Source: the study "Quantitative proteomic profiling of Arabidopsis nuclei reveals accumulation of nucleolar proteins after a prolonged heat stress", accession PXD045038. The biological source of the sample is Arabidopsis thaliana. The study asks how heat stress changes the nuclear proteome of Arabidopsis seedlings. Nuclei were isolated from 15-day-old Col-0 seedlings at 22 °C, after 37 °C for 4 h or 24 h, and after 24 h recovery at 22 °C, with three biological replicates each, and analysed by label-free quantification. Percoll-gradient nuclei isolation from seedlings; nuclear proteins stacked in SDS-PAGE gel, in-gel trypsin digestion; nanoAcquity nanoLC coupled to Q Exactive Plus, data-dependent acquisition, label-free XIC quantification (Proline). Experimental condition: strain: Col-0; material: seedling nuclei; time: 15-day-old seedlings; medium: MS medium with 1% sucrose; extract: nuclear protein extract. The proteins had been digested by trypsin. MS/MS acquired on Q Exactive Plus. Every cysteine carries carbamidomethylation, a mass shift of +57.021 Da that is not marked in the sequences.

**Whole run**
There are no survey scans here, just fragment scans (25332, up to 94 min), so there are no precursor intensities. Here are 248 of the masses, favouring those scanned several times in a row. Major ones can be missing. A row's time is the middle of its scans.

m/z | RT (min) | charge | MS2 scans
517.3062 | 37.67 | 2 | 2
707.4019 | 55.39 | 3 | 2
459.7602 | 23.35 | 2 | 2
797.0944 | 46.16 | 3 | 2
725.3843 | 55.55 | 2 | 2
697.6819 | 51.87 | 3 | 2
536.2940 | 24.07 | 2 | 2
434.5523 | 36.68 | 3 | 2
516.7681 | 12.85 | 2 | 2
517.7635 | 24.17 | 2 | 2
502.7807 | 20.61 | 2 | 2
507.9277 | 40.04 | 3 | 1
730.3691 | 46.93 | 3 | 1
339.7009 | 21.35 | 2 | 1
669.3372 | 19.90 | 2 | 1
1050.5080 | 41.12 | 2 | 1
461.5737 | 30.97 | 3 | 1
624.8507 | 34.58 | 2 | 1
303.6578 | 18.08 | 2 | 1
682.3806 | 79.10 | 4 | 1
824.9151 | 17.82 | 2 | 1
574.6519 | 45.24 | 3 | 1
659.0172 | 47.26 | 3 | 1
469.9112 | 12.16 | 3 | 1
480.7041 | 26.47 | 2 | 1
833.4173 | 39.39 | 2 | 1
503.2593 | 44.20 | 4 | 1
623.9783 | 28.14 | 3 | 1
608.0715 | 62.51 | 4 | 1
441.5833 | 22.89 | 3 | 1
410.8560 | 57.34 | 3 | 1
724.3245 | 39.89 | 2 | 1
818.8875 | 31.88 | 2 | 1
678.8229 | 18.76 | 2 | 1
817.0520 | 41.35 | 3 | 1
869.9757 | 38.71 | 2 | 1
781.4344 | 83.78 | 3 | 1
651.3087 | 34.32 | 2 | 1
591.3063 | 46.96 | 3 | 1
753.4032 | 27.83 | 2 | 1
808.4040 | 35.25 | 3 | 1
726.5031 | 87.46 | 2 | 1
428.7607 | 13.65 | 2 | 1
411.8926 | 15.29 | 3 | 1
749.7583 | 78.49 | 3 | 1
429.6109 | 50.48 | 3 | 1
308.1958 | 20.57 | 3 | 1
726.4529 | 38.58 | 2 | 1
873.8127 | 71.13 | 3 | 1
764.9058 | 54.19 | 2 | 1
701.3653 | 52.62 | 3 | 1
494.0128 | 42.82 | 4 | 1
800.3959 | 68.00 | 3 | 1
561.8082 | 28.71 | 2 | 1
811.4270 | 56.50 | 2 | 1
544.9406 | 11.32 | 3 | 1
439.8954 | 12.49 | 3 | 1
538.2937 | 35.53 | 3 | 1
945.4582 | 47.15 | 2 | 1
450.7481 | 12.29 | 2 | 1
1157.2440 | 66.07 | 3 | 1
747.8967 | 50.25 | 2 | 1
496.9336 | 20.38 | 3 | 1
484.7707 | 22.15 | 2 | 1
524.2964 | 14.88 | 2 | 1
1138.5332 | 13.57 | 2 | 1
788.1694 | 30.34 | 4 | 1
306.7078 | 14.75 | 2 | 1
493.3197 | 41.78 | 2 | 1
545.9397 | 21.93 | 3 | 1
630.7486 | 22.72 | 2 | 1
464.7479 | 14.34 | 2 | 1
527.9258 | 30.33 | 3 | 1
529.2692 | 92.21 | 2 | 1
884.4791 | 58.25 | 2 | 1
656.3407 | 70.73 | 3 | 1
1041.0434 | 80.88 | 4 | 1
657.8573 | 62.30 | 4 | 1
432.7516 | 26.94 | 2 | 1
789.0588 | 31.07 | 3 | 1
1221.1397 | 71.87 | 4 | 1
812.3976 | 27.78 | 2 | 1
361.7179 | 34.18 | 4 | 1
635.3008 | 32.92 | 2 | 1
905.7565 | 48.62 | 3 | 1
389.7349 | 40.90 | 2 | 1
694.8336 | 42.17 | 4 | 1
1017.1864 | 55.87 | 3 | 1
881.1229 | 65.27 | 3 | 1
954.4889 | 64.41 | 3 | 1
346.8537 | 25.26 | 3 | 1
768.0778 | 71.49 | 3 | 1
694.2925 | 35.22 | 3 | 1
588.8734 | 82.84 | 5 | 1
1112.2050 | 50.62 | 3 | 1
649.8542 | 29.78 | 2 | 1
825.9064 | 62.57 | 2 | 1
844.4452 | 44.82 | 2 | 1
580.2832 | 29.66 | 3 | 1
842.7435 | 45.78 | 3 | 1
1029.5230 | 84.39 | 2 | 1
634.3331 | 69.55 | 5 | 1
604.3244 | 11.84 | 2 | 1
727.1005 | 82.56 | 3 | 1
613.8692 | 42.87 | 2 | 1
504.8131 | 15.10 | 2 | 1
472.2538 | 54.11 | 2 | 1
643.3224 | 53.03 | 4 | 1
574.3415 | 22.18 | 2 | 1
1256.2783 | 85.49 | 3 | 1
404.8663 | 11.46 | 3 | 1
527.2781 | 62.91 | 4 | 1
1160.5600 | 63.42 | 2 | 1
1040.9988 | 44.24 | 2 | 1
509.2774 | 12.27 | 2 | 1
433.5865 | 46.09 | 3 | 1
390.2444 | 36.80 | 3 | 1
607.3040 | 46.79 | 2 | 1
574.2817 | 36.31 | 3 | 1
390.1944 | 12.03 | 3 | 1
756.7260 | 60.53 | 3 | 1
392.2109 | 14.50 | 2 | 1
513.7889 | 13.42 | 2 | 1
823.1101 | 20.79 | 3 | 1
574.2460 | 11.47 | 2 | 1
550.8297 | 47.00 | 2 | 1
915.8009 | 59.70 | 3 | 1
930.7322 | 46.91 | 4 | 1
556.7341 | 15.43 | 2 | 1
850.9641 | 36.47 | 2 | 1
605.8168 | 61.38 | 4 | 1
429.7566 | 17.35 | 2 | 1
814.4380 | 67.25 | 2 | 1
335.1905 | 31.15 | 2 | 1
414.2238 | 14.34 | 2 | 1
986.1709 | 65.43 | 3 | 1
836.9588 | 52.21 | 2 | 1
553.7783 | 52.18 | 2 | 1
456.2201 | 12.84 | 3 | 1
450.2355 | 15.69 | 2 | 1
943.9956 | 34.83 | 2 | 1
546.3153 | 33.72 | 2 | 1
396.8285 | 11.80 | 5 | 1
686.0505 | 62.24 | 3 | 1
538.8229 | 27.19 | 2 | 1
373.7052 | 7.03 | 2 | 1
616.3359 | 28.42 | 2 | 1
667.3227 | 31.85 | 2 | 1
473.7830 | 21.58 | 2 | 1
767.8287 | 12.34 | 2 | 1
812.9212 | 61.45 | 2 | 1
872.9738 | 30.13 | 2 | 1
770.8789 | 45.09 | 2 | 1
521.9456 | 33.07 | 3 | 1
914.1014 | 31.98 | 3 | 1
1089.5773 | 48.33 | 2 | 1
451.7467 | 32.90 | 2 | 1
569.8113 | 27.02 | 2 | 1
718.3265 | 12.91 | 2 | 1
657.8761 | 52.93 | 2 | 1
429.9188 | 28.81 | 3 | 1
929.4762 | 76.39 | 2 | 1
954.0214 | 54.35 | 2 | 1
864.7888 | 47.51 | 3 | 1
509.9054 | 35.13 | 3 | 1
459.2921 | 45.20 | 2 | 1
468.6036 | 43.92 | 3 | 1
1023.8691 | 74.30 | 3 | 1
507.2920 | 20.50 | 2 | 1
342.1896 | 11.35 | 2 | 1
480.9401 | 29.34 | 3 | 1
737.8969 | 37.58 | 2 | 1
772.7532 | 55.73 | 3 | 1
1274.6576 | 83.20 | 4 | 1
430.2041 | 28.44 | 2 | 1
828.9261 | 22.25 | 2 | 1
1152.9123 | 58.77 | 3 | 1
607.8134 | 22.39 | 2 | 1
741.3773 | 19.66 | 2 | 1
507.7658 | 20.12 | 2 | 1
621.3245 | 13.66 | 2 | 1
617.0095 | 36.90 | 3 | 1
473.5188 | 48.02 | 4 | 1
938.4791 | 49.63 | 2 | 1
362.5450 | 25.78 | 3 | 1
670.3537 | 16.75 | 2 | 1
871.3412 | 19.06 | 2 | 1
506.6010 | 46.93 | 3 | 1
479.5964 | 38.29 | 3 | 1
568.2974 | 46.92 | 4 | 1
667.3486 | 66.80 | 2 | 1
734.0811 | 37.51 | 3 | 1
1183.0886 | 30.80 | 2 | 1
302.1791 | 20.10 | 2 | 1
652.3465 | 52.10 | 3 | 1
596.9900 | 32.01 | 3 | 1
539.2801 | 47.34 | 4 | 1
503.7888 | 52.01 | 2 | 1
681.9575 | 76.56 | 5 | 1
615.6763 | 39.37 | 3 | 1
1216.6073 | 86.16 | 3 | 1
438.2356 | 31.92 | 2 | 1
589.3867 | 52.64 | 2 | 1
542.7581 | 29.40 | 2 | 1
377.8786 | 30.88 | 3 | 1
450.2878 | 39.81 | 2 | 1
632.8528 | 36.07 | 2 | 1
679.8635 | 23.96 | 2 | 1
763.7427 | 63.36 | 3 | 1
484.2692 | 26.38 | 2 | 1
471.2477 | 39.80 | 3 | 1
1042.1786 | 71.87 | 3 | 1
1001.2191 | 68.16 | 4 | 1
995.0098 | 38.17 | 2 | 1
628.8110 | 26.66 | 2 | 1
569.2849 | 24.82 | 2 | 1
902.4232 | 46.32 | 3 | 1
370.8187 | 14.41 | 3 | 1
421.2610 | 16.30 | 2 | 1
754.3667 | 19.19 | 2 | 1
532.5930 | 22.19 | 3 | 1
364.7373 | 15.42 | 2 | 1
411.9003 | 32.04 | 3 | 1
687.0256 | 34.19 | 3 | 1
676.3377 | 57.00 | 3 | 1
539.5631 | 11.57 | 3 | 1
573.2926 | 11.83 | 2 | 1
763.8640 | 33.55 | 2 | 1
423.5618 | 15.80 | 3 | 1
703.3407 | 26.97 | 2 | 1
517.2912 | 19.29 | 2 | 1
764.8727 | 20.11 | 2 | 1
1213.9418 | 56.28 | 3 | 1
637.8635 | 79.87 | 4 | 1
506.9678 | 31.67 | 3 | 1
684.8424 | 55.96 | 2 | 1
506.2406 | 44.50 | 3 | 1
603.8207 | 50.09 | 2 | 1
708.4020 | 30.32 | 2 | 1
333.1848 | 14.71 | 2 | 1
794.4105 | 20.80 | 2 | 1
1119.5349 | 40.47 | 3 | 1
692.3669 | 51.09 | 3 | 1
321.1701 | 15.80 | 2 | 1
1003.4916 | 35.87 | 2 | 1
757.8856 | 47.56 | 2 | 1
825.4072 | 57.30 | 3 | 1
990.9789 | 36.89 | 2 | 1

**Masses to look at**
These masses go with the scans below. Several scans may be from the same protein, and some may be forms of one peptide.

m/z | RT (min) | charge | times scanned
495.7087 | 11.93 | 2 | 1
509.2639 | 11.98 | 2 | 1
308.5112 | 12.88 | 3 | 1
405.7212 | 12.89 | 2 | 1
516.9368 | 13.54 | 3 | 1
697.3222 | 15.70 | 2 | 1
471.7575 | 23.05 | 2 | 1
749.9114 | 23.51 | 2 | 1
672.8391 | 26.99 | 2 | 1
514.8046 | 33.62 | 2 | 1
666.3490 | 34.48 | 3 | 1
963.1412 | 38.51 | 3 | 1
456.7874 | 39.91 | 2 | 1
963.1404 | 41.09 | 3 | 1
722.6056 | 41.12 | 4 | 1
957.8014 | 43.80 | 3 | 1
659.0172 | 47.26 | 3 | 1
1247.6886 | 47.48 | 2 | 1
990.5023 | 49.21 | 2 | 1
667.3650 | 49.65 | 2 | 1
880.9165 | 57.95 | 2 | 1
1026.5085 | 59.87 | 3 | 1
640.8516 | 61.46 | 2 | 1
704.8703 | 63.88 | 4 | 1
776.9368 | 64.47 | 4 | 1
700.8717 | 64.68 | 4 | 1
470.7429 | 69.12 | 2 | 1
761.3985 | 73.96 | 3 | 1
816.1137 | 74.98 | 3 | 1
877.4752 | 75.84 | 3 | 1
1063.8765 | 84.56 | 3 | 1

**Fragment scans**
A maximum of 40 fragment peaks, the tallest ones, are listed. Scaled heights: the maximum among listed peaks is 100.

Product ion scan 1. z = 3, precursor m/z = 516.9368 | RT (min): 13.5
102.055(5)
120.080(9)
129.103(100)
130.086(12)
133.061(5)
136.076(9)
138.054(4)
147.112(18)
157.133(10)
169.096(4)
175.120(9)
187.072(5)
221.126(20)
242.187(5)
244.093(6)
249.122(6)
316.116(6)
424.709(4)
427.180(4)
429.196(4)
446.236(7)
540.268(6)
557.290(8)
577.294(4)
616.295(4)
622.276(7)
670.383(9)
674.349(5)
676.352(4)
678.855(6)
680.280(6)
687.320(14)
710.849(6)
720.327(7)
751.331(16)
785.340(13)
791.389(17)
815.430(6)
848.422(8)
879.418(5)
Possible identities:
#1 KGEELLKAEEM(+15.99)GAK (fairly high)
From: Remorin (DBP, O80837)
Fragment matches:
129.103  y1-H2O
147.112  y1
751.331  y7
130.086  y1-NH3
557.290  b5
710.849  y13^2
678.855  y13-CH4SO^2
540.268  b5-NH3
102.055  Imm-E
879.418  y8
169.096  b2-NH3
616.295  y6-CH4SO
429.196  internal GEEL
427.180  b4-NH3

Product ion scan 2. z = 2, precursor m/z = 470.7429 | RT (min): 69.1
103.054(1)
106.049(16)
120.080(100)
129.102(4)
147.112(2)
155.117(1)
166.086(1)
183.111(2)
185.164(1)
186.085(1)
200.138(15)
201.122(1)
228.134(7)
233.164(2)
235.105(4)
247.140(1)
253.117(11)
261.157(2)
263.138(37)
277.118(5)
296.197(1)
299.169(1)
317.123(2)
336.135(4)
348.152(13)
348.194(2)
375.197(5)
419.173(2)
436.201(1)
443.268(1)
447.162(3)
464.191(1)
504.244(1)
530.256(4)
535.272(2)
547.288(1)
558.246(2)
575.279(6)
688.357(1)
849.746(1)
Possible identities:
#1 NLFEALFS (high)
From: Calmodulin-like protein 10 (CML10, P30187)
Fragment matches:
120.080  Imm-F
106.049  y1
200.138  a2
348.152  internal FEA
253.117  y2
228.134  b2
575.279  b5
277.118  internal FE
375.197  b3
235.105  y2-H2O
558.246  b5-NH3
261.157  internal LF
233.164  internal LF-CO
348.194  y3-H2O
547.288  a5
688.357  b6
504.244  b4

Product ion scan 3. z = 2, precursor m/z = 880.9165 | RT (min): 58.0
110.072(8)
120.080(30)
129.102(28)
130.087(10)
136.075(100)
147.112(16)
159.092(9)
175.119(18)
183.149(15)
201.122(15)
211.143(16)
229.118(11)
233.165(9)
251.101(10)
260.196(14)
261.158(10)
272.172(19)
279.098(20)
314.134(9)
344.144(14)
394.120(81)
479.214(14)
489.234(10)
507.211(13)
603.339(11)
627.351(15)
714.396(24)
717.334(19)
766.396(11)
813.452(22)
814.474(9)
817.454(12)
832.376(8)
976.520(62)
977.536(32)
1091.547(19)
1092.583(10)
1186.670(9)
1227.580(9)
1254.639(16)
Possible identities:
#1 YDDLYDPLYDLDIK (high)
From: Cytochrome b-c1 complex subunit 7-2, mitochondrial (QCR7-2, F4JWS8)
Fragment matches:
136.075  Imm-Y
394.120  b3
976.520  y8
129.102  y1-H2O
279.098  b2
1091.547  y9
147.112  y1
211.143  internal PL
1254.639  y10
201.122  internal DL-CO
183.149  internal PL-CO
260.196  y2
479.214  a4
344.144  internal DDL
507.211  b4
229.118  internal DL
603.339  y5
766.396  y6
251.101  a2
130.087  y1-NH3
489.234  internal LYDP

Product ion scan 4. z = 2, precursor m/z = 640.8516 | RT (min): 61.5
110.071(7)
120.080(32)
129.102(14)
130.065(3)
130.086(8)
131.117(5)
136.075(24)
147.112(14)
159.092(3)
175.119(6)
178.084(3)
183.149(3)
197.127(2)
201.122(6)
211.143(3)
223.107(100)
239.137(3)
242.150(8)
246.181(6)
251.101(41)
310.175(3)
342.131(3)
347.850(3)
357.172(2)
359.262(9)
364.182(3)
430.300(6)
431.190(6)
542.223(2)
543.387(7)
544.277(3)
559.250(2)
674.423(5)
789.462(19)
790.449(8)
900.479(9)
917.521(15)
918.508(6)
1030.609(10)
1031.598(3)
Possible identities:
#1 SYLQDMLALVK (high)
From: Cytochrome b-c1 complex subunit 7-2, mitochondrial (QCR7-2, F4JWS8)
Fragment matches:
223.107  a2
251.101  b2
136.075  Imm-Y
789.462  y7
917.521  y8
129.102  y1-H2O
147.112  y1
1030.609  y9
900.479  y8-NH3
359.262  y3
130.086  y1-NH3
242.150  internal LQ
543.387  y5
430.300  y4
431.190  internal DMLA
246.181  y2
674.423  y6
364.182  b3
357.172  internal LQD

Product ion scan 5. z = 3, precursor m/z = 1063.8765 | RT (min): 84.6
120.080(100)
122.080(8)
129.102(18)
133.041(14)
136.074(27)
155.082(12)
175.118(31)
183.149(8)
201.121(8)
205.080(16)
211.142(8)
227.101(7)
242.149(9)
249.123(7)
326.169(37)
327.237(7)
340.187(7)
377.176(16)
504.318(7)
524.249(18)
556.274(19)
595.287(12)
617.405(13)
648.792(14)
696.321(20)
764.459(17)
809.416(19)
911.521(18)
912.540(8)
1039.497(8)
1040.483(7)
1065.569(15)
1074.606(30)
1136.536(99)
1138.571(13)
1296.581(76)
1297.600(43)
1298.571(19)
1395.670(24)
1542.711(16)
Possible identities:
#1 KYVILFFYPLDFTFVCPTEITAFSDR (high)
From: 2-Cys peroxiredoxin BAS1, chloroplastic (BAS1, Q96291) (or a close relative)
Fragment matches:
120.080  Imm-F
1136.536  y10
1296.581  y11
326.169  internal PLD
175.118  y1
1074.606  b8
136.074  Imm-Y
1395.670  y12
696.321  y6
809.416  y7
911.521  b7
524.249  y4
764.459  b6
1542.711  y13
377.176  y3
648.792  y11^2
133.041  Imm-C(cam)
617.405  b5
595.287  y5
1039.497  y9
183.149  internal PL-CO
211.142  internal PL
504.318  b4
249.123  internal FT

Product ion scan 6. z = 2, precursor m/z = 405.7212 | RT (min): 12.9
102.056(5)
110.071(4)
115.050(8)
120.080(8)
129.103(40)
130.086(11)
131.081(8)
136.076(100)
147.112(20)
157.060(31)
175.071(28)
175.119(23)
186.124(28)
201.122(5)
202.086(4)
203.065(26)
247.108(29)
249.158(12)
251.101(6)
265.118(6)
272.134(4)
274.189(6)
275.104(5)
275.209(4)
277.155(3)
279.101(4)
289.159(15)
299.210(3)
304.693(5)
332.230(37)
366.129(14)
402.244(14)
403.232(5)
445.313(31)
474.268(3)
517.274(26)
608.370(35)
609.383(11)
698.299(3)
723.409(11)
Possible identities:
#1 SDYIGKK (high)
From: 2-Cys peroxiredoxin BAS1, chloroplastic (BAS1, Q96291)
Fragment matches:
136.076  Imm-Y
129.103  y1-H2O
332.230  y3
608.370  y5
445.313  y4
175.071  a2
186.124  internal GK
203.065  b2
147.112  y1
366.129  b3
249.158  internal YI-CO
723.409  y6
130.086  y1-NH3
304.693  y5^2
275.209  y2
299.210  internal IGK
277.155  internal YI

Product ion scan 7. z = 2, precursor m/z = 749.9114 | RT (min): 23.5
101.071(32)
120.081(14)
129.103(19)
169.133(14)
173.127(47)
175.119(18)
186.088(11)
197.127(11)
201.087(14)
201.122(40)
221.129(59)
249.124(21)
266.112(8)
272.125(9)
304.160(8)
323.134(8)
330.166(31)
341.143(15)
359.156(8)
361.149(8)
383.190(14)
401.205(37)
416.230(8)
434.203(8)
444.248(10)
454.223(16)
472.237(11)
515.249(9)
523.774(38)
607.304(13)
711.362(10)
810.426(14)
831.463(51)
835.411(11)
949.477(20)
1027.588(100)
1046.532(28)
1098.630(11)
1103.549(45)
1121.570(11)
Possible identities:
#1 SIEAAPVPTSSAAVAK (fairly high)
From: Probable inactive receptor kinase At5g16590 (At5g16590, Q9FMD7)
Fragment matches:
1027.588  y11
831.463  y9
173.127  a2
201.122  b2
401.205  b4
330.166  b3
129.103  y1-H2O
454.223  b5-H2O
383.190  b4-H2O
169.133  internal PV-CO
201.087  internal EA
1098.630  y12
472.237  b5
197.127  internal PV
444.248  a5
272.125  internal EAA
515.249  internal PTSSAA
416.230  y9^2

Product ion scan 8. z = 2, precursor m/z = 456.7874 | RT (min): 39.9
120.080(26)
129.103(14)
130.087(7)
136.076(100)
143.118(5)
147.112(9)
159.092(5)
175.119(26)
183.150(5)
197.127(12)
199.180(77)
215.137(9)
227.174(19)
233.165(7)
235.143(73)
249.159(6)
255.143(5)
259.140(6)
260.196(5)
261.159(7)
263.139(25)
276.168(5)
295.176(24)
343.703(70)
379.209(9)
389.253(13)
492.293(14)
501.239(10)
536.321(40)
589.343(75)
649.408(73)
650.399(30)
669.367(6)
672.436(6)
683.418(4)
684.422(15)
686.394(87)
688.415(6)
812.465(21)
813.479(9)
Possible identities:
#1 IIPPLGFR (high)
From: hypothetical protein (At4g22520, A0A654FRS4)
Fragment matches:
686.394  y6
199.180  a2
589.343  y5
343.703  y6^2
120.080  Imm-F
175.119  y1
295.176  y5^2
227.174  b2
492.293  y4
379.209  y3
669.367  y6-NH3

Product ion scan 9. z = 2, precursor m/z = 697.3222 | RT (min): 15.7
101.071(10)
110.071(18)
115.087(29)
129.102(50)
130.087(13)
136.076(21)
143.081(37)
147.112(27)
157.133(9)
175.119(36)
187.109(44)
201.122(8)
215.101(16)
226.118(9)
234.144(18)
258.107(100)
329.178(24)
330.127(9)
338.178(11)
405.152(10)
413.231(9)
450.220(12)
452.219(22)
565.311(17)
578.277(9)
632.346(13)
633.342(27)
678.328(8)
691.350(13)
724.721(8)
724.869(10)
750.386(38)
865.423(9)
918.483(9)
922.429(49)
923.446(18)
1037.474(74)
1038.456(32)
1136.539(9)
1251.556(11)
Possible identities:
#1 AADVDGDGQINYR (high)
From: Calmodulin-like protein 10 (CML10, P30187)
Fragment matches:
258.107  b3
1037.474  y9
922.429  y8
187.109  internal DV-CO
750.386  y6
143.081  b2
175.119  y1
1038.456  b11-H2O
115.087  a2
452.219  y3
136.076  Imm-Y
565.311  y4
215.101  internal DV
338.178  y2
1251.556  y11
101.071  Imm-Q
1136.539  y10
330.127  internal DVD
865.423  y7

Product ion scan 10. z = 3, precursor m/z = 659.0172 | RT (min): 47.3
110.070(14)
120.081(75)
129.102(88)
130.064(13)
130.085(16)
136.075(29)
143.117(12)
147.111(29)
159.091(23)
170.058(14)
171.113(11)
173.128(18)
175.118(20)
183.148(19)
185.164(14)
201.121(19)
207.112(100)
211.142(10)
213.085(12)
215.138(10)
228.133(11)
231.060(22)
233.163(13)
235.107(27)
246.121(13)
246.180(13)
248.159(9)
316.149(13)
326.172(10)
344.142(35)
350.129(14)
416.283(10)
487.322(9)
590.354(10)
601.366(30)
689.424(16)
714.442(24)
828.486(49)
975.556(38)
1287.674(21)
Possible identities:
#1 SFDPIKPDIDSAVQTLTK (fairly high)
From: Histone acetyltransferase type B catalytic subunit (HAG2, Q9FJT8)
Fragment matches:
207.112  a2
129.102  y1-H2O
120.081  Imm-F
147.111  y1
235.107  b2
1287.674  y12
689.424  y6
130.085  y1-NH3
350.129  b3
316.149  internal IDS
590.354  y5
326.172  internal DPI
248.159  y2
Probably co-isolated: DDLFNINAGIVK [z=2] - b2 231.060, y2 246.180, b3 344.142, y4 416.283, y5 487.322, y6 601.366, y8 828.486, y9 975.556

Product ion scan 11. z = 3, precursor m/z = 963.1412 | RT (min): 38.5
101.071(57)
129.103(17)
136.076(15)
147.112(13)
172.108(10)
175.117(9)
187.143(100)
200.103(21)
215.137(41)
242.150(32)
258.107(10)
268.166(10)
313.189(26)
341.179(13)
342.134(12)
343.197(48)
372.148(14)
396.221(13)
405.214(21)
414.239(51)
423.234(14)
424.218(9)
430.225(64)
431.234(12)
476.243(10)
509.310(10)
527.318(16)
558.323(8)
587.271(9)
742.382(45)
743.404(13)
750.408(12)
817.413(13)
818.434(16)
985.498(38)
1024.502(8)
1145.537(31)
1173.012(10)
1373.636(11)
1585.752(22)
Possible identities:
#1 TLQALQYIQENPDEVCPAGW(+15.99)KPGEK (medium)
From: 2-Cys peroxiredoxin BAS1, chloroplastic (BAS1, Q96291), if the peptide is right
Fragment matches:
187.143  a2
430.225  y4
101.071  Imm-Q
414.239  b4
343.197  b3
742.382  y6-H2O
215.137  b2
985.498  y9
242.150  internal LQ
1145.537  y10
1585.752  y14
200.103  internal QA
405.214  internal LQY
129.103  y1-H2O
818.434  b7
527.318  b5
136.076  Imm-Y
372.148  internal QEN
396.221  b4-H2O
147.112  y1
817.413  y7
1373.636  y12
258.107  internal QE
509.310  b5-H2O
172.108  internal QA-CO
558.323  y5

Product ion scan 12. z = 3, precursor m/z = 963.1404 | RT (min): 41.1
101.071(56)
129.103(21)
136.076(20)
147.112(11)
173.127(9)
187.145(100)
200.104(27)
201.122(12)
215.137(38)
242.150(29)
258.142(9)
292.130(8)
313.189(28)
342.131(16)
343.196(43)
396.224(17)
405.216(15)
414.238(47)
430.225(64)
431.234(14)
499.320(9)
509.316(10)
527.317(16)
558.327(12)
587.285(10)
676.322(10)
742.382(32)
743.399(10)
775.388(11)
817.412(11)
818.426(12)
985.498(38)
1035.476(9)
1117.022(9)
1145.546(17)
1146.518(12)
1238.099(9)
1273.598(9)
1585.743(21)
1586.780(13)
Possible identities:
#1 TLQALQYIQENPDEVCPAGW(+15.99)KPGEK (medium)
From: 2-Cys peroxiredoxin BAS1, chloroplastic (BAS1, Q96291), if the peptide is right
Fragment matches:
187.145  a2
430.225  y4
101.071  Imm-Q
414.238  b4
343.196  b3
985.498  y9
215.137  b2
742.382  y6-H2O
242.150  internal LQ
200.104  internal QA
129.103  y1-H2O
1585.743  y14
136.076  Imm-Y
1145.546  y10
396.224  b4-H2O
527.317  b5
342.131  internal PDE
558.327  y5
818.426  b7
147.112  y1
817.412  y7
509.316  b5-H2O
499.320  a5
258.142  y2-H2O
1117.022  y19^2
1035.476  y18^2
292.130  internal QY

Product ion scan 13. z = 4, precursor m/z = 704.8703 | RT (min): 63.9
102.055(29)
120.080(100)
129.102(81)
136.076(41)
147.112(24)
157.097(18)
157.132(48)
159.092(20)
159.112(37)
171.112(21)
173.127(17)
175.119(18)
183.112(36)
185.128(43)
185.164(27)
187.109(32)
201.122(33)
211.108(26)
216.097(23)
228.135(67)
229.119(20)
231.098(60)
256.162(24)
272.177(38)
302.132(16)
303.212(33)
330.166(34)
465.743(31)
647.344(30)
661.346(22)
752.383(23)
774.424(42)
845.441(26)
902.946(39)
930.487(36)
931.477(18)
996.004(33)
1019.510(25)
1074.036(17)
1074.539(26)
Possible identities:
#1 LNTEVLGVSVDSVFSHLAW(+15.99)VQTDRK (very low)
From: 2-Cys peroxiredoxin BAS1, chloroplastic (BAS1, Q96291) (or a close relative), if the peptide is right
Fragment matches:
120.080  Imm-F
129.102  y1-H2O
228.135  b2
231.098  internal TE
157.132  internal LA-CO
185.128  internal LA
902.946  y15^2
159.112  internal VS-CO
930.487  y7-H2O
330.166  internal TEV
996.004  y17^2
303.212  y2
201.122  internal EV-CO
187.109  internal VS
465.743  y7-H2O^2
647.344  y5
102.055  Imm-E
845.441  y14^2
1074.539  y19^2+i
211.108  b2-NH3
1019.510  y8
147.112  y1
216.097  internal NT
752.383  y12^2
171.112  internal LG
229.119  internal EV
159.092  Imm-W
157.097  internal GV
1074.036  y19^2
302.132  internal SVD

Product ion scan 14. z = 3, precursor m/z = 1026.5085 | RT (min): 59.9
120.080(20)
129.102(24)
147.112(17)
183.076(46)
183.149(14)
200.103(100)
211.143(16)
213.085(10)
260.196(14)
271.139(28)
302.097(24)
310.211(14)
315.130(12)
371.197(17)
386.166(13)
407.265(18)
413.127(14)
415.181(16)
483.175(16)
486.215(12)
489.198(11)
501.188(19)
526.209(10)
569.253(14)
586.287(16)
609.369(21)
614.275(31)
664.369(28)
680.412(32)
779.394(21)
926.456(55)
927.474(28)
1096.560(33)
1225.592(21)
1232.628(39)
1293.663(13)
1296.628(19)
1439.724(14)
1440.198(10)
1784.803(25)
Possible identities:
#1 AQADDLPLVGNKAPDFEAEAVFDQEFIK (high)
From: 2-Cys peroxiredoxin BAS1, chloroplastic (BAS1, Q96291) (or a close relative)
Fragment matches:
200.103  b2
926.456  y7
183.076  b2-NH3
1232.628  y22^2
1096.560  y9
614.275  b6
271.139  b3
664.369  y5
1784.803  y15
302.097  internal ADD
129.102  y1-H2O
609.369  internal PLVGNK
779.394  y6
1225.592  y10
120.080  Imm-F
501.188  b5
1296.628  y11
407.265  y3
147.112  y1
483.175  b5-H2O
211.143  internal LP
415.181  internal ADDL
310.211  internal PLV
1439.724  y26^2
183.149  internal LP-CO
260.196  y2
386.166  b4
1293.663  b13
315.130  internal QAD
489.198  internal PDFE
213.085  internal PD

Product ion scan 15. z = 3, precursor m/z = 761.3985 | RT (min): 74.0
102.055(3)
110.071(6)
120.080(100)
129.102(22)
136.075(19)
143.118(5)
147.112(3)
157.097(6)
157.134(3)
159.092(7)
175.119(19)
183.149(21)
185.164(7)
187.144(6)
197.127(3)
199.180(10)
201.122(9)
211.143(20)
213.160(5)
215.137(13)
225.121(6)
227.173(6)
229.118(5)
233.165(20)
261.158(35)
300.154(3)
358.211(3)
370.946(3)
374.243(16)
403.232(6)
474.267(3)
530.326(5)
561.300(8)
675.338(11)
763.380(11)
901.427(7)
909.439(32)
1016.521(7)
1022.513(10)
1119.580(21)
Possible identities:
#1 IFLIGVEEDFPLFSNSAIDR (high)
From: Vacuolar protein sorting-associated protein 25 (VPS25, Q8VZC9)
Fragment matches:
120.080  Imm-F
261.158  b2
909.439  y8
129.102  internal GV-CO
183.149  internal PL-CO
1119.580  y10
211.143  internal PL
233.165  a2
175.119  y1
374.243  b3
675.338  y6
199.180  internal LI-CO
1022.513  y9
201.122  internal VE-CO
561.300  y5
1016.521  b9
403.232  y3
227.173  internal LI
157.097  internal GV
229.118  internal VE
358.211  internal FPL
474.267  y4
300.154  internal AID
102.055  Imm-E

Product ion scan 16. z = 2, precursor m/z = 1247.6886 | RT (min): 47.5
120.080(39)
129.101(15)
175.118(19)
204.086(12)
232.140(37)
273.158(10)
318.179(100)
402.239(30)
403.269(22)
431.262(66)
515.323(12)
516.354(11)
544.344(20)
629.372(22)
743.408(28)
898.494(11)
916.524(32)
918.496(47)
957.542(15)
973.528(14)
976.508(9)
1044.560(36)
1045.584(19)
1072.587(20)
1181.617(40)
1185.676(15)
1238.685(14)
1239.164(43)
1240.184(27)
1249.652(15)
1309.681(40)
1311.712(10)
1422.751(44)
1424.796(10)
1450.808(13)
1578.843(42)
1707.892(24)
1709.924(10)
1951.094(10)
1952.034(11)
Possible identities:
#1 GLFIIDKEGVIQHSTINNLGIGR (high)
From: 2-Cys peroxiredoxin BAS1, chloroplastic (BAS1, Q96291) (or a close relative)
Fragment matches:
318.179  b3
431.262  b4
918.496  y17^2
1422.751  y13
1239.164  parent-NH3^2
1578.843  y15
1181.617  y11
1309.681  y12
120.080  Imm-F
232.140  y2
1044.560  y10
916.524  b8
402.239  y4
743.408  y7
1707.892  y16
629.372  y6
403.269  a4
1072.587  b10
544.344  b5
175.118  y1
957.542  y9
1185.676  b11
1238.685  parent-H2O^2
973.528  b9
1450.808  b13
515.323  y5
898.494  b8-H2O

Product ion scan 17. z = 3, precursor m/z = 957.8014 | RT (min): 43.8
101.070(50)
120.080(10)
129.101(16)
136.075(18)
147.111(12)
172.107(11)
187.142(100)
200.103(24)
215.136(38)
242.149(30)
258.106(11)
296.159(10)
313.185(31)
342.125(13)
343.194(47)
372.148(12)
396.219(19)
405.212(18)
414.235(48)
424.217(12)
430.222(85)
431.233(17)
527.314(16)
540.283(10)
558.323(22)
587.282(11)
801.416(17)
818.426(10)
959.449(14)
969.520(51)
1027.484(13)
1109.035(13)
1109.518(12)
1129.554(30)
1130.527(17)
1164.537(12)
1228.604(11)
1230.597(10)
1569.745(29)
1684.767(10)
Possible identities:
#1 TLQALQYIQENPDEVCPAGWKPGEK (high)
From: 2-Cys peroxiredoxin BAS1, chloroplastic (BAS1, Q96291)
Fragment matches:
187.142  a2
430.222  y4
969.520  y9
101.070  Imm-Q
414.235  b4
343.194  b3
215.136  b2
313.185  internal LQA
242.149  internal LQ
1129.554  y10
1569.745  y14
200.103  internal QA
558.323  y5
396.219  b4-H2O
405.212  internal LQY
136.075  Imm-Y
801.416  y7
129.101  y1-H2O
527.314  b5
1027.484  y18^2
1109.035  y19^2
342.125  internal PDE
372.148  internal QEN
147.111  y1
1164.537  y20-NH3^2
258.106  internal QE
172.107  internal QA-CO
1228.604  y11
818.426  b7

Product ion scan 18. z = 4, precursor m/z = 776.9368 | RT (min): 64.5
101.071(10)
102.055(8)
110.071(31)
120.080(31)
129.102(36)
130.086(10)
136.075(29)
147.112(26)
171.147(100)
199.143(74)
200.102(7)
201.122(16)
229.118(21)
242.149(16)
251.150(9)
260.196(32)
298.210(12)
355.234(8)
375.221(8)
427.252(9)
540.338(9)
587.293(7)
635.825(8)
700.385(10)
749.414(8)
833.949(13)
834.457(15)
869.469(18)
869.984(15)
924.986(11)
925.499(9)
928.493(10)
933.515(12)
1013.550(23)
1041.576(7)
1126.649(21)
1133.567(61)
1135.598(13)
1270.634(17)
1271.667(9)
Possible identities:
#1 VVVELSKEELIQAAVLLHPSFVNVDDIK (high)
From: Dienelactone hydrolase domain-containing protein (At3g23600, A0A654FBX6)
Fragment matches:
171.147  a2
199.143  b2
1133.567  y10
129.102  y1-H2O
260.196  y2
110.071  Imm-H
120.080  Imm-F
147.112  y1
1013.550  b9
1126.649  b10
229.118  internal VE
869.469  y16^2
1270.634  y11
201.122  internal LS
242.149  internal IQ
834.457  y15^2+i
833.949  y15^2
298.210  b3
933.515  y17^2
924.986  y17-NH3^2
101.071  Imm-Q
130.086  y1-NH3
540.338  b5
427.252  b4
251.150  internal LH
375.221  y3
635.825  y11^2
355.234  internal LIQ
102.055  Imm-E
200.102  internal QA

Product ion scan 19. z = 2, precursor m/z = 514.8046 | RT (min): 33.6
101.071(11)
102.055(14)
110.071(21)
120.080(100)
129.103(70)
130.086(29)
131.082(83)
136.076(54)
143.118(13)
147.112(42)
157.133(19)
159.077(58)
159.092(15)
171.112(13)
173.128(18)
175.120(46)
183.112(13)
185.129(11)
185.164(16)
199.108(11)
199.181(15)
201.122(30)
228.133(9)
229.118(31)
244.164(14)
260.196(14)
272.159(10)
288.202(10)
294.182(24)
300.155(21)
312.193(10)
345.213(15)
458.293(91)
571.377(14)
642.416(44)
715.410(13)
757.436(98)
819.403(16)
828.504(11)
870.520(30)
Possible identities:
#1 SAIDALPTIK (high)
From: Probable E3 ubiquitin-protein ligase RHC1A (RHC1A, O22197)
Fragment matches:
757.436  y7
458.293  y4
131.082  a2
129.103  y1-H2O
159.077  b2
642.416  y6
147.112  y1
229.118  internal ID
870.520  y8
201.122  internal ID-CO
130.086  y1-NH3
294.182  internal LPT-H2O
300.155  internal AID
157.133  internal AI-CO
244.164  a3
571.377  y5
260.196  y2
171.112  internal PT-CO
199.108  internal PT
185.129  internal AI
272.159  b3
312.193  internal LPT

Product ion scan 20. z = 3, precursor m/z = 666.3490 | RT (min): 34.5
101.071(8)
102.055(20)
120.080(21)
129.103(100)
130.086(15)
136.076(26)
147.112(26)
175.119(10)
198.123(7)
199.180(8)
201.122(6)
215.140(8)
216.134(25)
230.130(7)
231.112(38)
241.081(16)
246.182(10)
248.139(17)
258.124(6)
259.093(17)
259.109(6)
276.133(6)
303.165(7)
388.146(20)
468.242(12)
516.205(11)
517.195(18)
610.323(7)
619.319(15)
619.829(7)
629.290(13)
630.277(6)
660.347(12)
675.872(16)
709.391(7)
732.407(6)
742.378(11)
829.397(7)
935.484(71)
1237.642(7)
Possible identities:
#1 QFEEILSSKPEVNSYVK (high)
From: Dienelactone hydrolase domain-containing protein (At3g23600, A0A654FBX6)
Fragment matches:
129.103  y1-H2O
935.484  y8
147.112  y1
136.076  Imm-Y
216.134  internal SK
120.080  Imm-F
102.055  Imm-E
388.146  b3-NH3
517.195  b4-NH3
259.093  internal EE
248.139  a2
675.872  y12^2
241.081  internal EE-H2O
130.086  y1-NH3
619.319  y11^2
629.290  b5-H2O
660.347  parent-H2O^3
468.242  y8^2
742.378  b6-H2O
516.205  b4-H2O
246.182  y2
101.071  a1
198.123  internal SK-H2O
709.391  y6
1237.642  y11
610.323  y5
303.165  internal SSK
829.397  b7-H2O
259.109  b2-NH3
258.124  b2-H2O
732.407  y13^2
201.122  internal LS
276.133  b2
630.277  b5-NH3

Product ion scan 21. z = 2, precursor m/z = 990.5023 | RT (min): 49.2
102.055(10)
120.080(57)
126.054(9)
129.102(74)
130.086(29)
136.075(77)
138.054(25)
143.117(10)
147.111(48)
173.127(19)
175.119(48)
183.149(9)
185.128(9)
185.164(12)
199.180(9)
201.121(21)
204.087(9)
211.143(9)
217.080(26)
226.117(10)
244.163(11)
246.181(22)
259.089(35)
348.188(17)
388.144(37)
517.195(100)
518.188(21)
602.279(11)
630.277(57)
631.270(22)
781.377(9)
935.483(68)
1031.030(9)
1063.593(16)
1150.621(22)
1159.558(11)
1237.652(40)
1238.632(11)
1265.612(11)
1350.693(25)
Against scan 20, this peptide measures about 17.04 Da lighter. The peaks in common include scan 20's y1, y2, y8 and y11.
Possible identities:
#1 (-17.03)-QFEEILSSKPEVNSYVK (high)
From: Dienelactone hydrolase domain-containing protein (At3g23600, A0A654FBX6)
Fragment matches:
517.195  b4
136.075  Imm-Y
129.102  y1-H2O
935.483  y8
630.277  b5
120.080  Imm-F
147.111  y1
1237.652  y11
388.144  b3
130.086  y1-NH3
1150.621  y10
246.181  y2
201.121  internal LS
173.127  internal LS-CO
1063.593  y9
602.279  a5
102.055  Imm-E

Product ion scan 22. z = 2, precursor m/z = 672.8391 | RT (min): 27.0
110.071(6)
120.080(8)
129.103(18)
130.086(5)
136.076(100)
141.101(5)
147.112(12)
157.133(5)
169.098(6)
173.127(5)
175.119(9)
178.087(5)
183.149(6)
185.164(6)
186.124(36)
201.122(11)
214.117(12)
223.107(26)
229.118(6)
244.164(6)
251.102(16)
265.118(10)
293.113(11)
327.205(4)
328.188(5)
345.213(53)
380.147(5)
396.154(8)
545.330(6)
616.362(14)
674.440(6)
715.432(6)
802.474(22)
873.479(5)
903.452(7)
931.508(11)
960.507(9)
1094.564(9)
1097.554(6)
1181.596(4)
Possible identities:
#1 YSYESVASIPTK (high)
From: Uricase (At2g26230, O04420)
Fragment matches:
136.076  Imm-Y
345.213  y3
223.107  a2
802.474  y8
129.103  y1-H2O
251.102  b2
616.362  y6
147.112  y1
201.122  internal SI
293.113  internal YE
931.508  y9
265.118  internal YE-CO
1094.564  y10
396.154  b3-H2O
715.432  y7
545.330  y5
328.188  y3-NH3
130.086  y1-NH3
173.127  internal SI-CO
1181.596  y11
327.205  y3-H2O

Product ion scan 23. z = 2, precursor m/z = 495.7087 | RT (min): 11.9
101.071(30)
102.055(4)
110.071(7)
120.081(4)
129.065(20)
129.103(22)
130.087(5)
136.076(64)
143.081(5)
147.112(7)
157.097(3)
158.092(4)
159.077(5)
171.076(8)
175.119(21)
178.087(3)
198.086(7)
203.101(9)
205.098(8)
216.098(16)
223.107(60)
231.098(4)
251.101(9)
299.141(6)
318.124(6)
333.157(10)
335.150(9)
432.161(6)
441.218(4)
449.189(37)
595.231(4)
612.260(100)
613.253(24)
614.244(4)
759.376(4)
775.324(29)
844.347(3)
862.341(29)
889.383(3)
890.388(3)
Possible identities:
#1 GASYYNCR (high)
From: Rapid alkalinization factor 23 (RALF23, Q9LUS7) (or a close relative)
Fragment matches:
612.260  y4
136.076  Imm-Y
223.107  internal SY-CO
449.189  y3
101.071  a2
862.341  y6
775.324  y5
175.119  y1
129.065  b2
216.098  b3
251.101  internal SY
335.150  y2
198.086  b3-H2O
432.161  y3-NH3
318.124  y2-NH3
159.077  internal AS
595.231  y4-NH3
158.092  y1-NH3
844.347  y6-H2O

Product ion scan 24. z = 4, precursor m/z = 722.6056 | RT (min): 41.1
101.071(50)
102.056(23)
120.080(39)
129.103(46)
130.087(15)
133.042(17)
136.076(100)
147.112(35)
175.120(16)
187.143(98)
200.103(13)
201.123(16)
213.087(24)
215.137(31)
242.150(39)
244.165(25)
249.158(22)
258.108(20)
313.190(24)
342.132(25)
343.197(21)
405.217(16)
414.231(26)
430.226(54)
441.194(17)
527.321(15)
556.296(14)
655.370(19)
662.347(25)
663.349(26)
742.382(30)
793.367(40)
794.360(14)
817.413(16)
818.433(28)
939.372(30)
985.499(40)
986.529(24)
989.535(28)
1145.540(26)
Compared with scan 17, the neutral mass is about 16.01 Da heavier. The peaks in common include scan 17's b2, b3, b4, b5, b7, y1 and y4. Shifted by that mass: scan 17's y7 to 817.413, y10 to 1145.540.
Possible identities:
#1 TLQALQYIQENPDEVCPAGW(+15.99)KPGEK (medium)
From: 2-Cys peroxiredoxin BAS1, chloroplastic (BAS1, Q96291), if the peptide is right
Fragment matches:
136.076  Imm-Y
187.143  a2
430.226  y4
101.071  Imm-Q
129.103  y1-H2O
985.499  y9
793.367  y14^2
147.112  y1
215.137  b2
742.382  y6-H2O
818.433  b7
1145.540  y10
414.231  b4
213.087  internal PD
102.056  Imm-E
343.197  b3
258.108  internal QE
655.370  b6
441.194  internal PDEV
133.042  Imm-C(cam)
817.413  y7
527.321  b5
130.087  y1-NH3
200.103  internal QA

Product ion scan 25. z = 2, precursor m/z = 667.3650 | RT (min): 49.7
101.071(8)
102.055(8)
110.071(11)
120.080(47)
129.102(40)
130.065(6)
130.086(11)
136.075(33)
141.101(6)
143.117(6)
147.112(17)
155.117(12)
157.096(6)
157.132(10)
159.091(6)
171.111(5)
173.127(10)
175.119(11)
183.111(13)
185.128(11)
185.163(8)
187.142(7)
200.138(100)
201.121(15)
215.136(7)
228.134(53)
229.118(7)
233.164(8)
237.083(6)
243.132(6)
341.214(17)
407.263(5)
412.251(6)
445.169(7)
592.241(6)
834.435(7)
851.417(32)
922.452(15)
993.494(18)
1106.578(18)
Possible identities:
#1 NIIAAPMTDFIK (high)
From: Calmodulin-like protein 10 (CML10, P30187)
Fragment matches:
200.138  a2
228.134  b2
120.080  Imm-F
129.102  y1-H2O
851.417  y7
993.494  y9
1106.578  y10
341.214  b3
147.112  y1
922.452  y8
130.086  y1-NH3
185.128  internal IA
157.132  internal IA-CO
445.169  internal PMTD
412.251  b4
407.263  y3

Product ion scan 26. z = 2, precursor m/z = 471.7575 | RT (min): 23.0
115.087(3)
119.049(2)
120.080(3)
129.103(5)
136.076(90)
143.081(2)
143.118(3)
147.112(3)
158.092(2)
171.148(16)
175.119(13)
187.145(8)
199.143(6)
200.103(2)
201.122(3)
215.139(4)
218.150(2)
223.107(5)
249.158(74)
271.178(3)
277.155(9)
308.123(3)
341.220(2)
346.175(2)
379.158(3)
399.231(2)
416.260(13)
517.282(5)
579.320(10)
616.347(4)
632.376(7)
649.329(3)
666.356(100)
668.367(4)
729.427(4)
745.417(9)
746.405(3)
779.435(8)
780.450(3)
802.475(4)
Possible identities:
#1 YISYGALR (high)
From: Rapid alkalinization factor 23 (RALF23, Q9LUS7) (or a close relative)
Fragment matches:
666.356  y6
136.076  Imm-Y
249.158  a2
175.119  y1
416.260  y4
579.320  y5
277.155  b2
779.435  y7
649.329  y6-NH3
379.158  internal SYGA
271.178  y2-NH3
201.122  internal IS
308.123  internal SYG
346.175  b3-H2O
158.092  y1-NH3
399.231  y4-NH3

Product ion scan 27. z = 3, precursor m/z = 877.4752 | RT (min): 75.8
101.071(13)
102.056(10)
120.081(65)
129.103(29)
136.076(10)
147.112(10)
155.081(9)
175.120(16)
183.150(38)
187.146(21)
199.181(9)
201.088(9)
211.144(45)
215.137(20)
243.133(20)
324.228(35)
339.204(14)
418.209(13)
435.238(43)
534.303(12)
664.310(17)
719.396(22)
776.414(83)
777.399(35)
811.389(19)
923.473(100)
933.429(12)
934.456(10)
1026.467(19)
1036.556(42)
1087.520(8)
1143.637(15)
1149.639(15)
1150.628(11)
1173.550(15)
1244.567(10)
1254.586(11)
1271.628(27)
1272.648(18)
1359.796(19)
Possible identities:
#1 TISSGPENFPGLAPLLIFGGQVPYR (high)
From: Probable E3 ubiquitin-protein ligase RHC1A (RHC1A, O22197)
Fragment matches:
923.473  y8
776.414  y7
120.081  Imm-F
211.144  internal PL
435.238  y3
1036.556  y9
183.150  internal PL-CO
324.228  internal PLL
1271.628  b13
719.396  y6
187.146  a2
215.137  b2
1359.796  y12
175.120  y1
1149.639  y10
339.204  internal PGLA
418.209  y3-NH3
101.071  Imm-Q
534.303  y4
933.429  b9
1254.586  b13-NH3
102.056  Imm-E
136.076  Imm-Y
155.081  internal GP
1087.520  b11

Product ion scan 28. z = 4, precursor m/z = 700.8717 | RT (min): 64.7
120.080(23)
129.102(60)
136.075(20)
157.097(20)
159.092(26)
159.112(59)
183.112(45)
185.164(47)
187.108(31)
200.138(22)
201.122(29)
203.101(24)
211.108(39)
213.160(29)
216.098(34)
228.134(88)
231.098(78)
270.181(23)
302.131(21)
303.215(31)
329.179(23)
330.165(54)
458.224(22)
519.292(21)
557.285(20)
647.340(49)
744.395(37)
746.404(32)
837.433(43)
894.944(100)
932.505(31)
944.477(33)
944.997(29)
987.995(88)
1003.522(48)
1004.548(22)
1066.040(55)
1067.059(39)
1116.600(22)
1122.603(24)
Possible identities:
#1 LNTEVLGVSVDSVFSHLAWVQTDRK (high)
From: 2-Cys peroxiredoxin BAS1, chloroplastic (BAS1, Q96291) (or a close relative)
Fragment matches:
894.944  y15^2
987.995  y17^2
228.134  b2
129.102  y1-H2O
1066.040  y19^2
330.165  internal TEV
647.340  y5
1003.522  y8
185.164  internal VL-CO
837.433  y14^2
211.108  b2-NH3
744.395  y12^2
216.098  internal NT
944.477  y16^2
746.404  y6
303.215  y2
932.505  y7
213.160  internal VL
159.092  Imm-W
1122.603  y20^2
270.181  internal VLG
329.179  b3
120.080  Imm-F
1116.600  y9
200.138  a2
458.224  b4
519.292  y4
302.131  internal SVD
557.285  b5
157.097  internal GV

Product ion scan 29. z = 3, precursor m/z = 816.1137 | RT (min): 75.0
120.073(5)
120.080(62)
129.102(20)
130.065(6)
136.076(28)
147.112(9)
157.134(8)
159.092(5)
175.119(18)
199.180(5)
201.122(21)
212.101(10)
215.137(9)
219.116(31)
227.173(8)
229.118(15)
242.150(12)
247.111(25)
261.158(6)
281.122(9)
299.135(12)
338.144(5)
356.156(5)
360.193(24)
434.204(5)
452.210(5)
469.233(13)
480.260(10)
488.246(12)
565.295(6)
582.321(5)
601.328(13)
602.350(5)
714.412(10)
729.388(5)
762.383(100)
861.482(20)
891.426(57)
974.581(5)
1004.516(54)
Possible identities:
#1 M(+15.99)VLQILFLGPSNLLEPNASFAR (high)
From: hypothetical protein (AT9943_LOCUS9770, A0A7G2EEM9)
Fragment matches:
762.383  y7
120.080  Imm-F
891.426  y8
1004.516  y9
219.116  a2
247.111  b2
360.193  b3
861.482  b7
175.119  y1
601.328  b5
242.150  internal LQ
299.135  internal PSN
488.246  b4
212.101  internal PN
480.260  y4
714.412  b6
281.122  internal PSN-H2O
227.173  internal IL
261.158  internal LF
356.156  internal GPSN
974.581  b8
199.180  internal IL-CO

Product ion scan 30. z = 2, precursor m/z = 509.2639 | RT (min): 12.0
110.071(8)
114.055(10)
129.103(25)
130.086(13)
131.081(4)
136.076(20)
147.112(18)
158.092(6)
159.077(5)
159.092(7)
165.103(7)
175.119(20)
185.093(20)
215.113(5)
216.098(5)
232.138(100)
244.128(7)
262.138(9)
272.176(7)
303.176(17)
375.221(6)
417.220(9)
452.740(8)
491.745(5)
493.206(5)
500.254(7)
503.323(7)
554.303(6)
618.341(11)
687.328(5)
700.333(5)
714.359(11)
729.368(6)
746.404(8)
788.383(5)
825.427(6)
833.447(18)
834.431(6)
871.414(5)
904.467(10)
Possible identities:
#1 (+42.01)-AASQDKLDK (high)
From: hypothetical protein (AT9943_LOCUS4534, A0A7G2E628)
Fragment matches:
129.103  y1-H2O
185.093  b2
833.447  y7
147.112  y1
130.086  y1-NH3
618.341  y5
904.467  y8
114.055  b1
417.220  y7^2
262.138  y2
452.740  y8^2
746.404  y6
244.128  a3
503.323  y4
500.254  parent-H2O^2
729.368  y6-NH3
375.221  y3
871.414  b8

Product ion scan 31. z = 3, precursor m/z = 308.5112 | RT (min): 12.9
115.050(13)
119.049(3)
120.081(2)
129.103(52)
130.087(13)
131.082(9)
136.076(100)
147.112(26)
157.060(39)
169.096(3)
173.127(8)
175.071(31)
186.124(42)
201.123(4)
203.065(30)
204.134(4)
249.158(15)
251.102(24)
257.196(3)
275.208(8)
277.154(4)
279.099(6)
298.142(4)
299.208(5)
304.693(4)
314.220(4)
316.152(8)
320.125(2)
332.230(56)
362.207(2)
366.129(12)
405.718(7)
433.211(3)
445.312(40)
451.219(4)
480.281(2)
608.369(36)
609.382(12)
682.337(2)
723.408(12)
Against scan 6, the neutral mass is about 113.08 Da heavier. Shared peaks include that scan's y1, y2, y3, y4, y5, y5^2 and y6. Moved by the same mass: scan 6's b2 to 316.152 (b3 here).
Possible identities:
#1 LSDYIGKK (high)
From: 2-Cys peroxiredoxin BAS1, chloroplastic (BAS1, Q96291)
Fragment matches:
136.076  Imm-Y
332.230  y3
129.103  y1-H2O
186.124  internal GK
445.312  y4
608.369  y5
175.071  internal SD-CO
203.065  internal SD
147.112  y1
251.102  internal DY-CO
249.158  internal YI-CO
130.087  y1-NH3
366.129  internal SDY
723.408  y6
275.208  y2
316.152  b3
173.127  a2
405.718  y7^2
279.099  internal DY
299.208  internal IGK
298.142  b3-H2O
201.123  b2
277.154  internal YI
304.693  y5^2
314.220  y3-H2O
257.196  y2-H2O
362.207  y6^2

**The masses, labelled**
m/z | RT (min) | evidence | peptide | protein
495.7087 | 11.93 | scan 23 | GASYYNCR | RALF23 (or a close relative)
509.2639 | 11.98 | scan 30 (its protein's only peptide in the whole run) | (+42.01)-AASQDKLDK | hypothetical protein (A0A7G2E628) (rests on one peptide)
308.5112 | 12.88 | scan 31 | LSDYIGKK | BAS1
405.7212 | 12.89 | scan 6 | SDYIGKK | BAS1
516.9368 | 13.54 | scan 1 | KGEELLKAEEM(+15.99)GAK | DBP
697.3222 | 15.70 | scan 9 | AADVDGDGQINYR | CML10
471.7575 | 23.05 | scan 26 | YISYGALR | RALF23 (or a close relative)
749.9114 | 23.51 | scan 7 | SIEAAPVPTSSAAVAK | At5g16590
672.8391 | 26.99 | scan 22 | YSYESVASIPTK | At2g26230
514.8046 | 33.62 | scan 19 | SAIDALPTIK | RHC1A
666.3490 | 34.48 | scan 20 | QFEEILSSKPEVNSYVK | Dienelactone hydrolase domain-containing protein (A0A654FBX6)
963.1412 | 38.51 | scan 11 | TLQALQYIQENPDEVCPAGW(+15.99)KPGEK (uncertain) | BAS1, if the peptide is right
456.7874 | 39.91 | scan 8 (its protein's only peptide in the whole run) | IIPPLGFR | hypothetical protein (A0A654FRS4) (rests on one peptide)
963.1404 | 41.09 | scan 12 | TLQALQYIQENPDEVCPAGW(+15.99)KPGEK (uncertain) | BAS1, if the peptide is right
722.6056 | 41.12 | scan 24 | TLQALQYIQENPDEVCPAGW(+15.99)KPGEK (uncertain) | BAS1, if the peptide is right
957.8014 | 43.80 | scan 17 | TLQALQYIQENPDEVCPAGWKPGEK | BAS1
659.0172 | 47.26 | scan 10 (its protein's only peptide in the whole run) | SFDPIKPDIDSAVQTLTK | HAG2 (rests on one peptide)
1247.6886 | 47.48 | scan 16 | GLFIIDKEGVIQHSTINNLGIGR | BAS1 (or a close relative)
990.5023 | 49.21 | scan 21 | (-17.03)-QFEEILSSKPEVNSYVK | Dienelactone hydrolase domain-containing protein (A0A654FBX6)
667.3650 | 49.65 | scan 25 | NIIAAPMTDFIK | CML10
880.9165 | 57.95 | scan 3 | YDDLYDPLYDLDIK | QCR7-2
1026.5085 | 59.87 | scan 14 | AQADDLPLVGNKAPDFEAEAVFDQEFIK | BAS1 (or a close relative)
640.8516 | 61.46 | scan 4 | SYLQDMLALVK | QCR7-2
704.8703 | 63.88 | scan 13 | LNTEVLGVSVDSVFSHLAW(+15.99)VQTDRK (only a guess) | BAS1 (or a close relative), if the peptide is right
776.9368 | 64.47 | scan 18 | VVVELSKEELIQAAVLLHPSFVNVDDIK | Dienelactone hydrolase domain-containing protein (A0A654FBX6)
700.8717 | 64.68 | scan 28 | LNTEVLGVSVDSVFSHLAWVQTDRK | BAS1 (or a close relative)
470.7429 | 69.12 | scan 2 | NLFEALFS | CML10
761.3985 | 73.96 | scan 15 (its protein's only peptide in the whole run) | IFLIGVEEDFPLFSNSAIDR | VPS25 (rests on one peptide)
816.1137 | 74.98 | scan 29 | M(+15.99)VLQILFLGPSNLLEPNASFAR | hypothetical protein (A0A7G2EEM9)
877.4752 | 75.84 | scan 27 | TISSGPENFPGLAPLLIFGGQVPYR | RHC1A
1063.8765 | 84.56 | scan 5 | KYVILFFYPLDFTFVCPTEITAFSDR | BAS1 (or a close relative)

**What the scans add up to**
- Scans 2, 9 and 25: 3 peptides of Calmodulin-like protein 10 (CML10, P30187). These scans cover residues 125-137 and 172-191 of its 191 residues.
- Scans 3 and 4: 2 peptides of Cytochrome b-c1 complex subunit 7-2, mitochondrial (QCR7-2, F4JWS8). These scans cover residues 35-48 and 92-102 of its 122 residues.
- Scans 5, 6, 14, 16, 17, 28 and 31: 7 peptides of 2-Cys peroxiredoxin BAS1, chloroplastic (BAS1, Q96291). These scans cover residues 67-94, 97-129, 136-160, 196-218 and 226-250 of its 266 residues. 4 of the peptides could also come from a close relative. Scans 11, 12, 13 and 24 may belong here too.
- Scans 18, 20 and 21: 2 peptides of Dienelactone hydrolase domain-containing protein (At3g23600, A0A654FBX6). These scans cover residues 132-159 and 183-199 of its 239 residues.
- Scans 19 and 27: 2 peptides of Probable E3 ubiquitin-protein ligase RHC1A (RHC1A, O22197). These scans cover residues 88-112 and 168-177 of its 328 residues.
- Scans 23 and 26: 2 peptides of Rapid alkalinization factor 23 (RALF23, Q9LUS7). These scans cover residues 93-100 and 110-117 of its 138 residues. Each could also come from a close relative.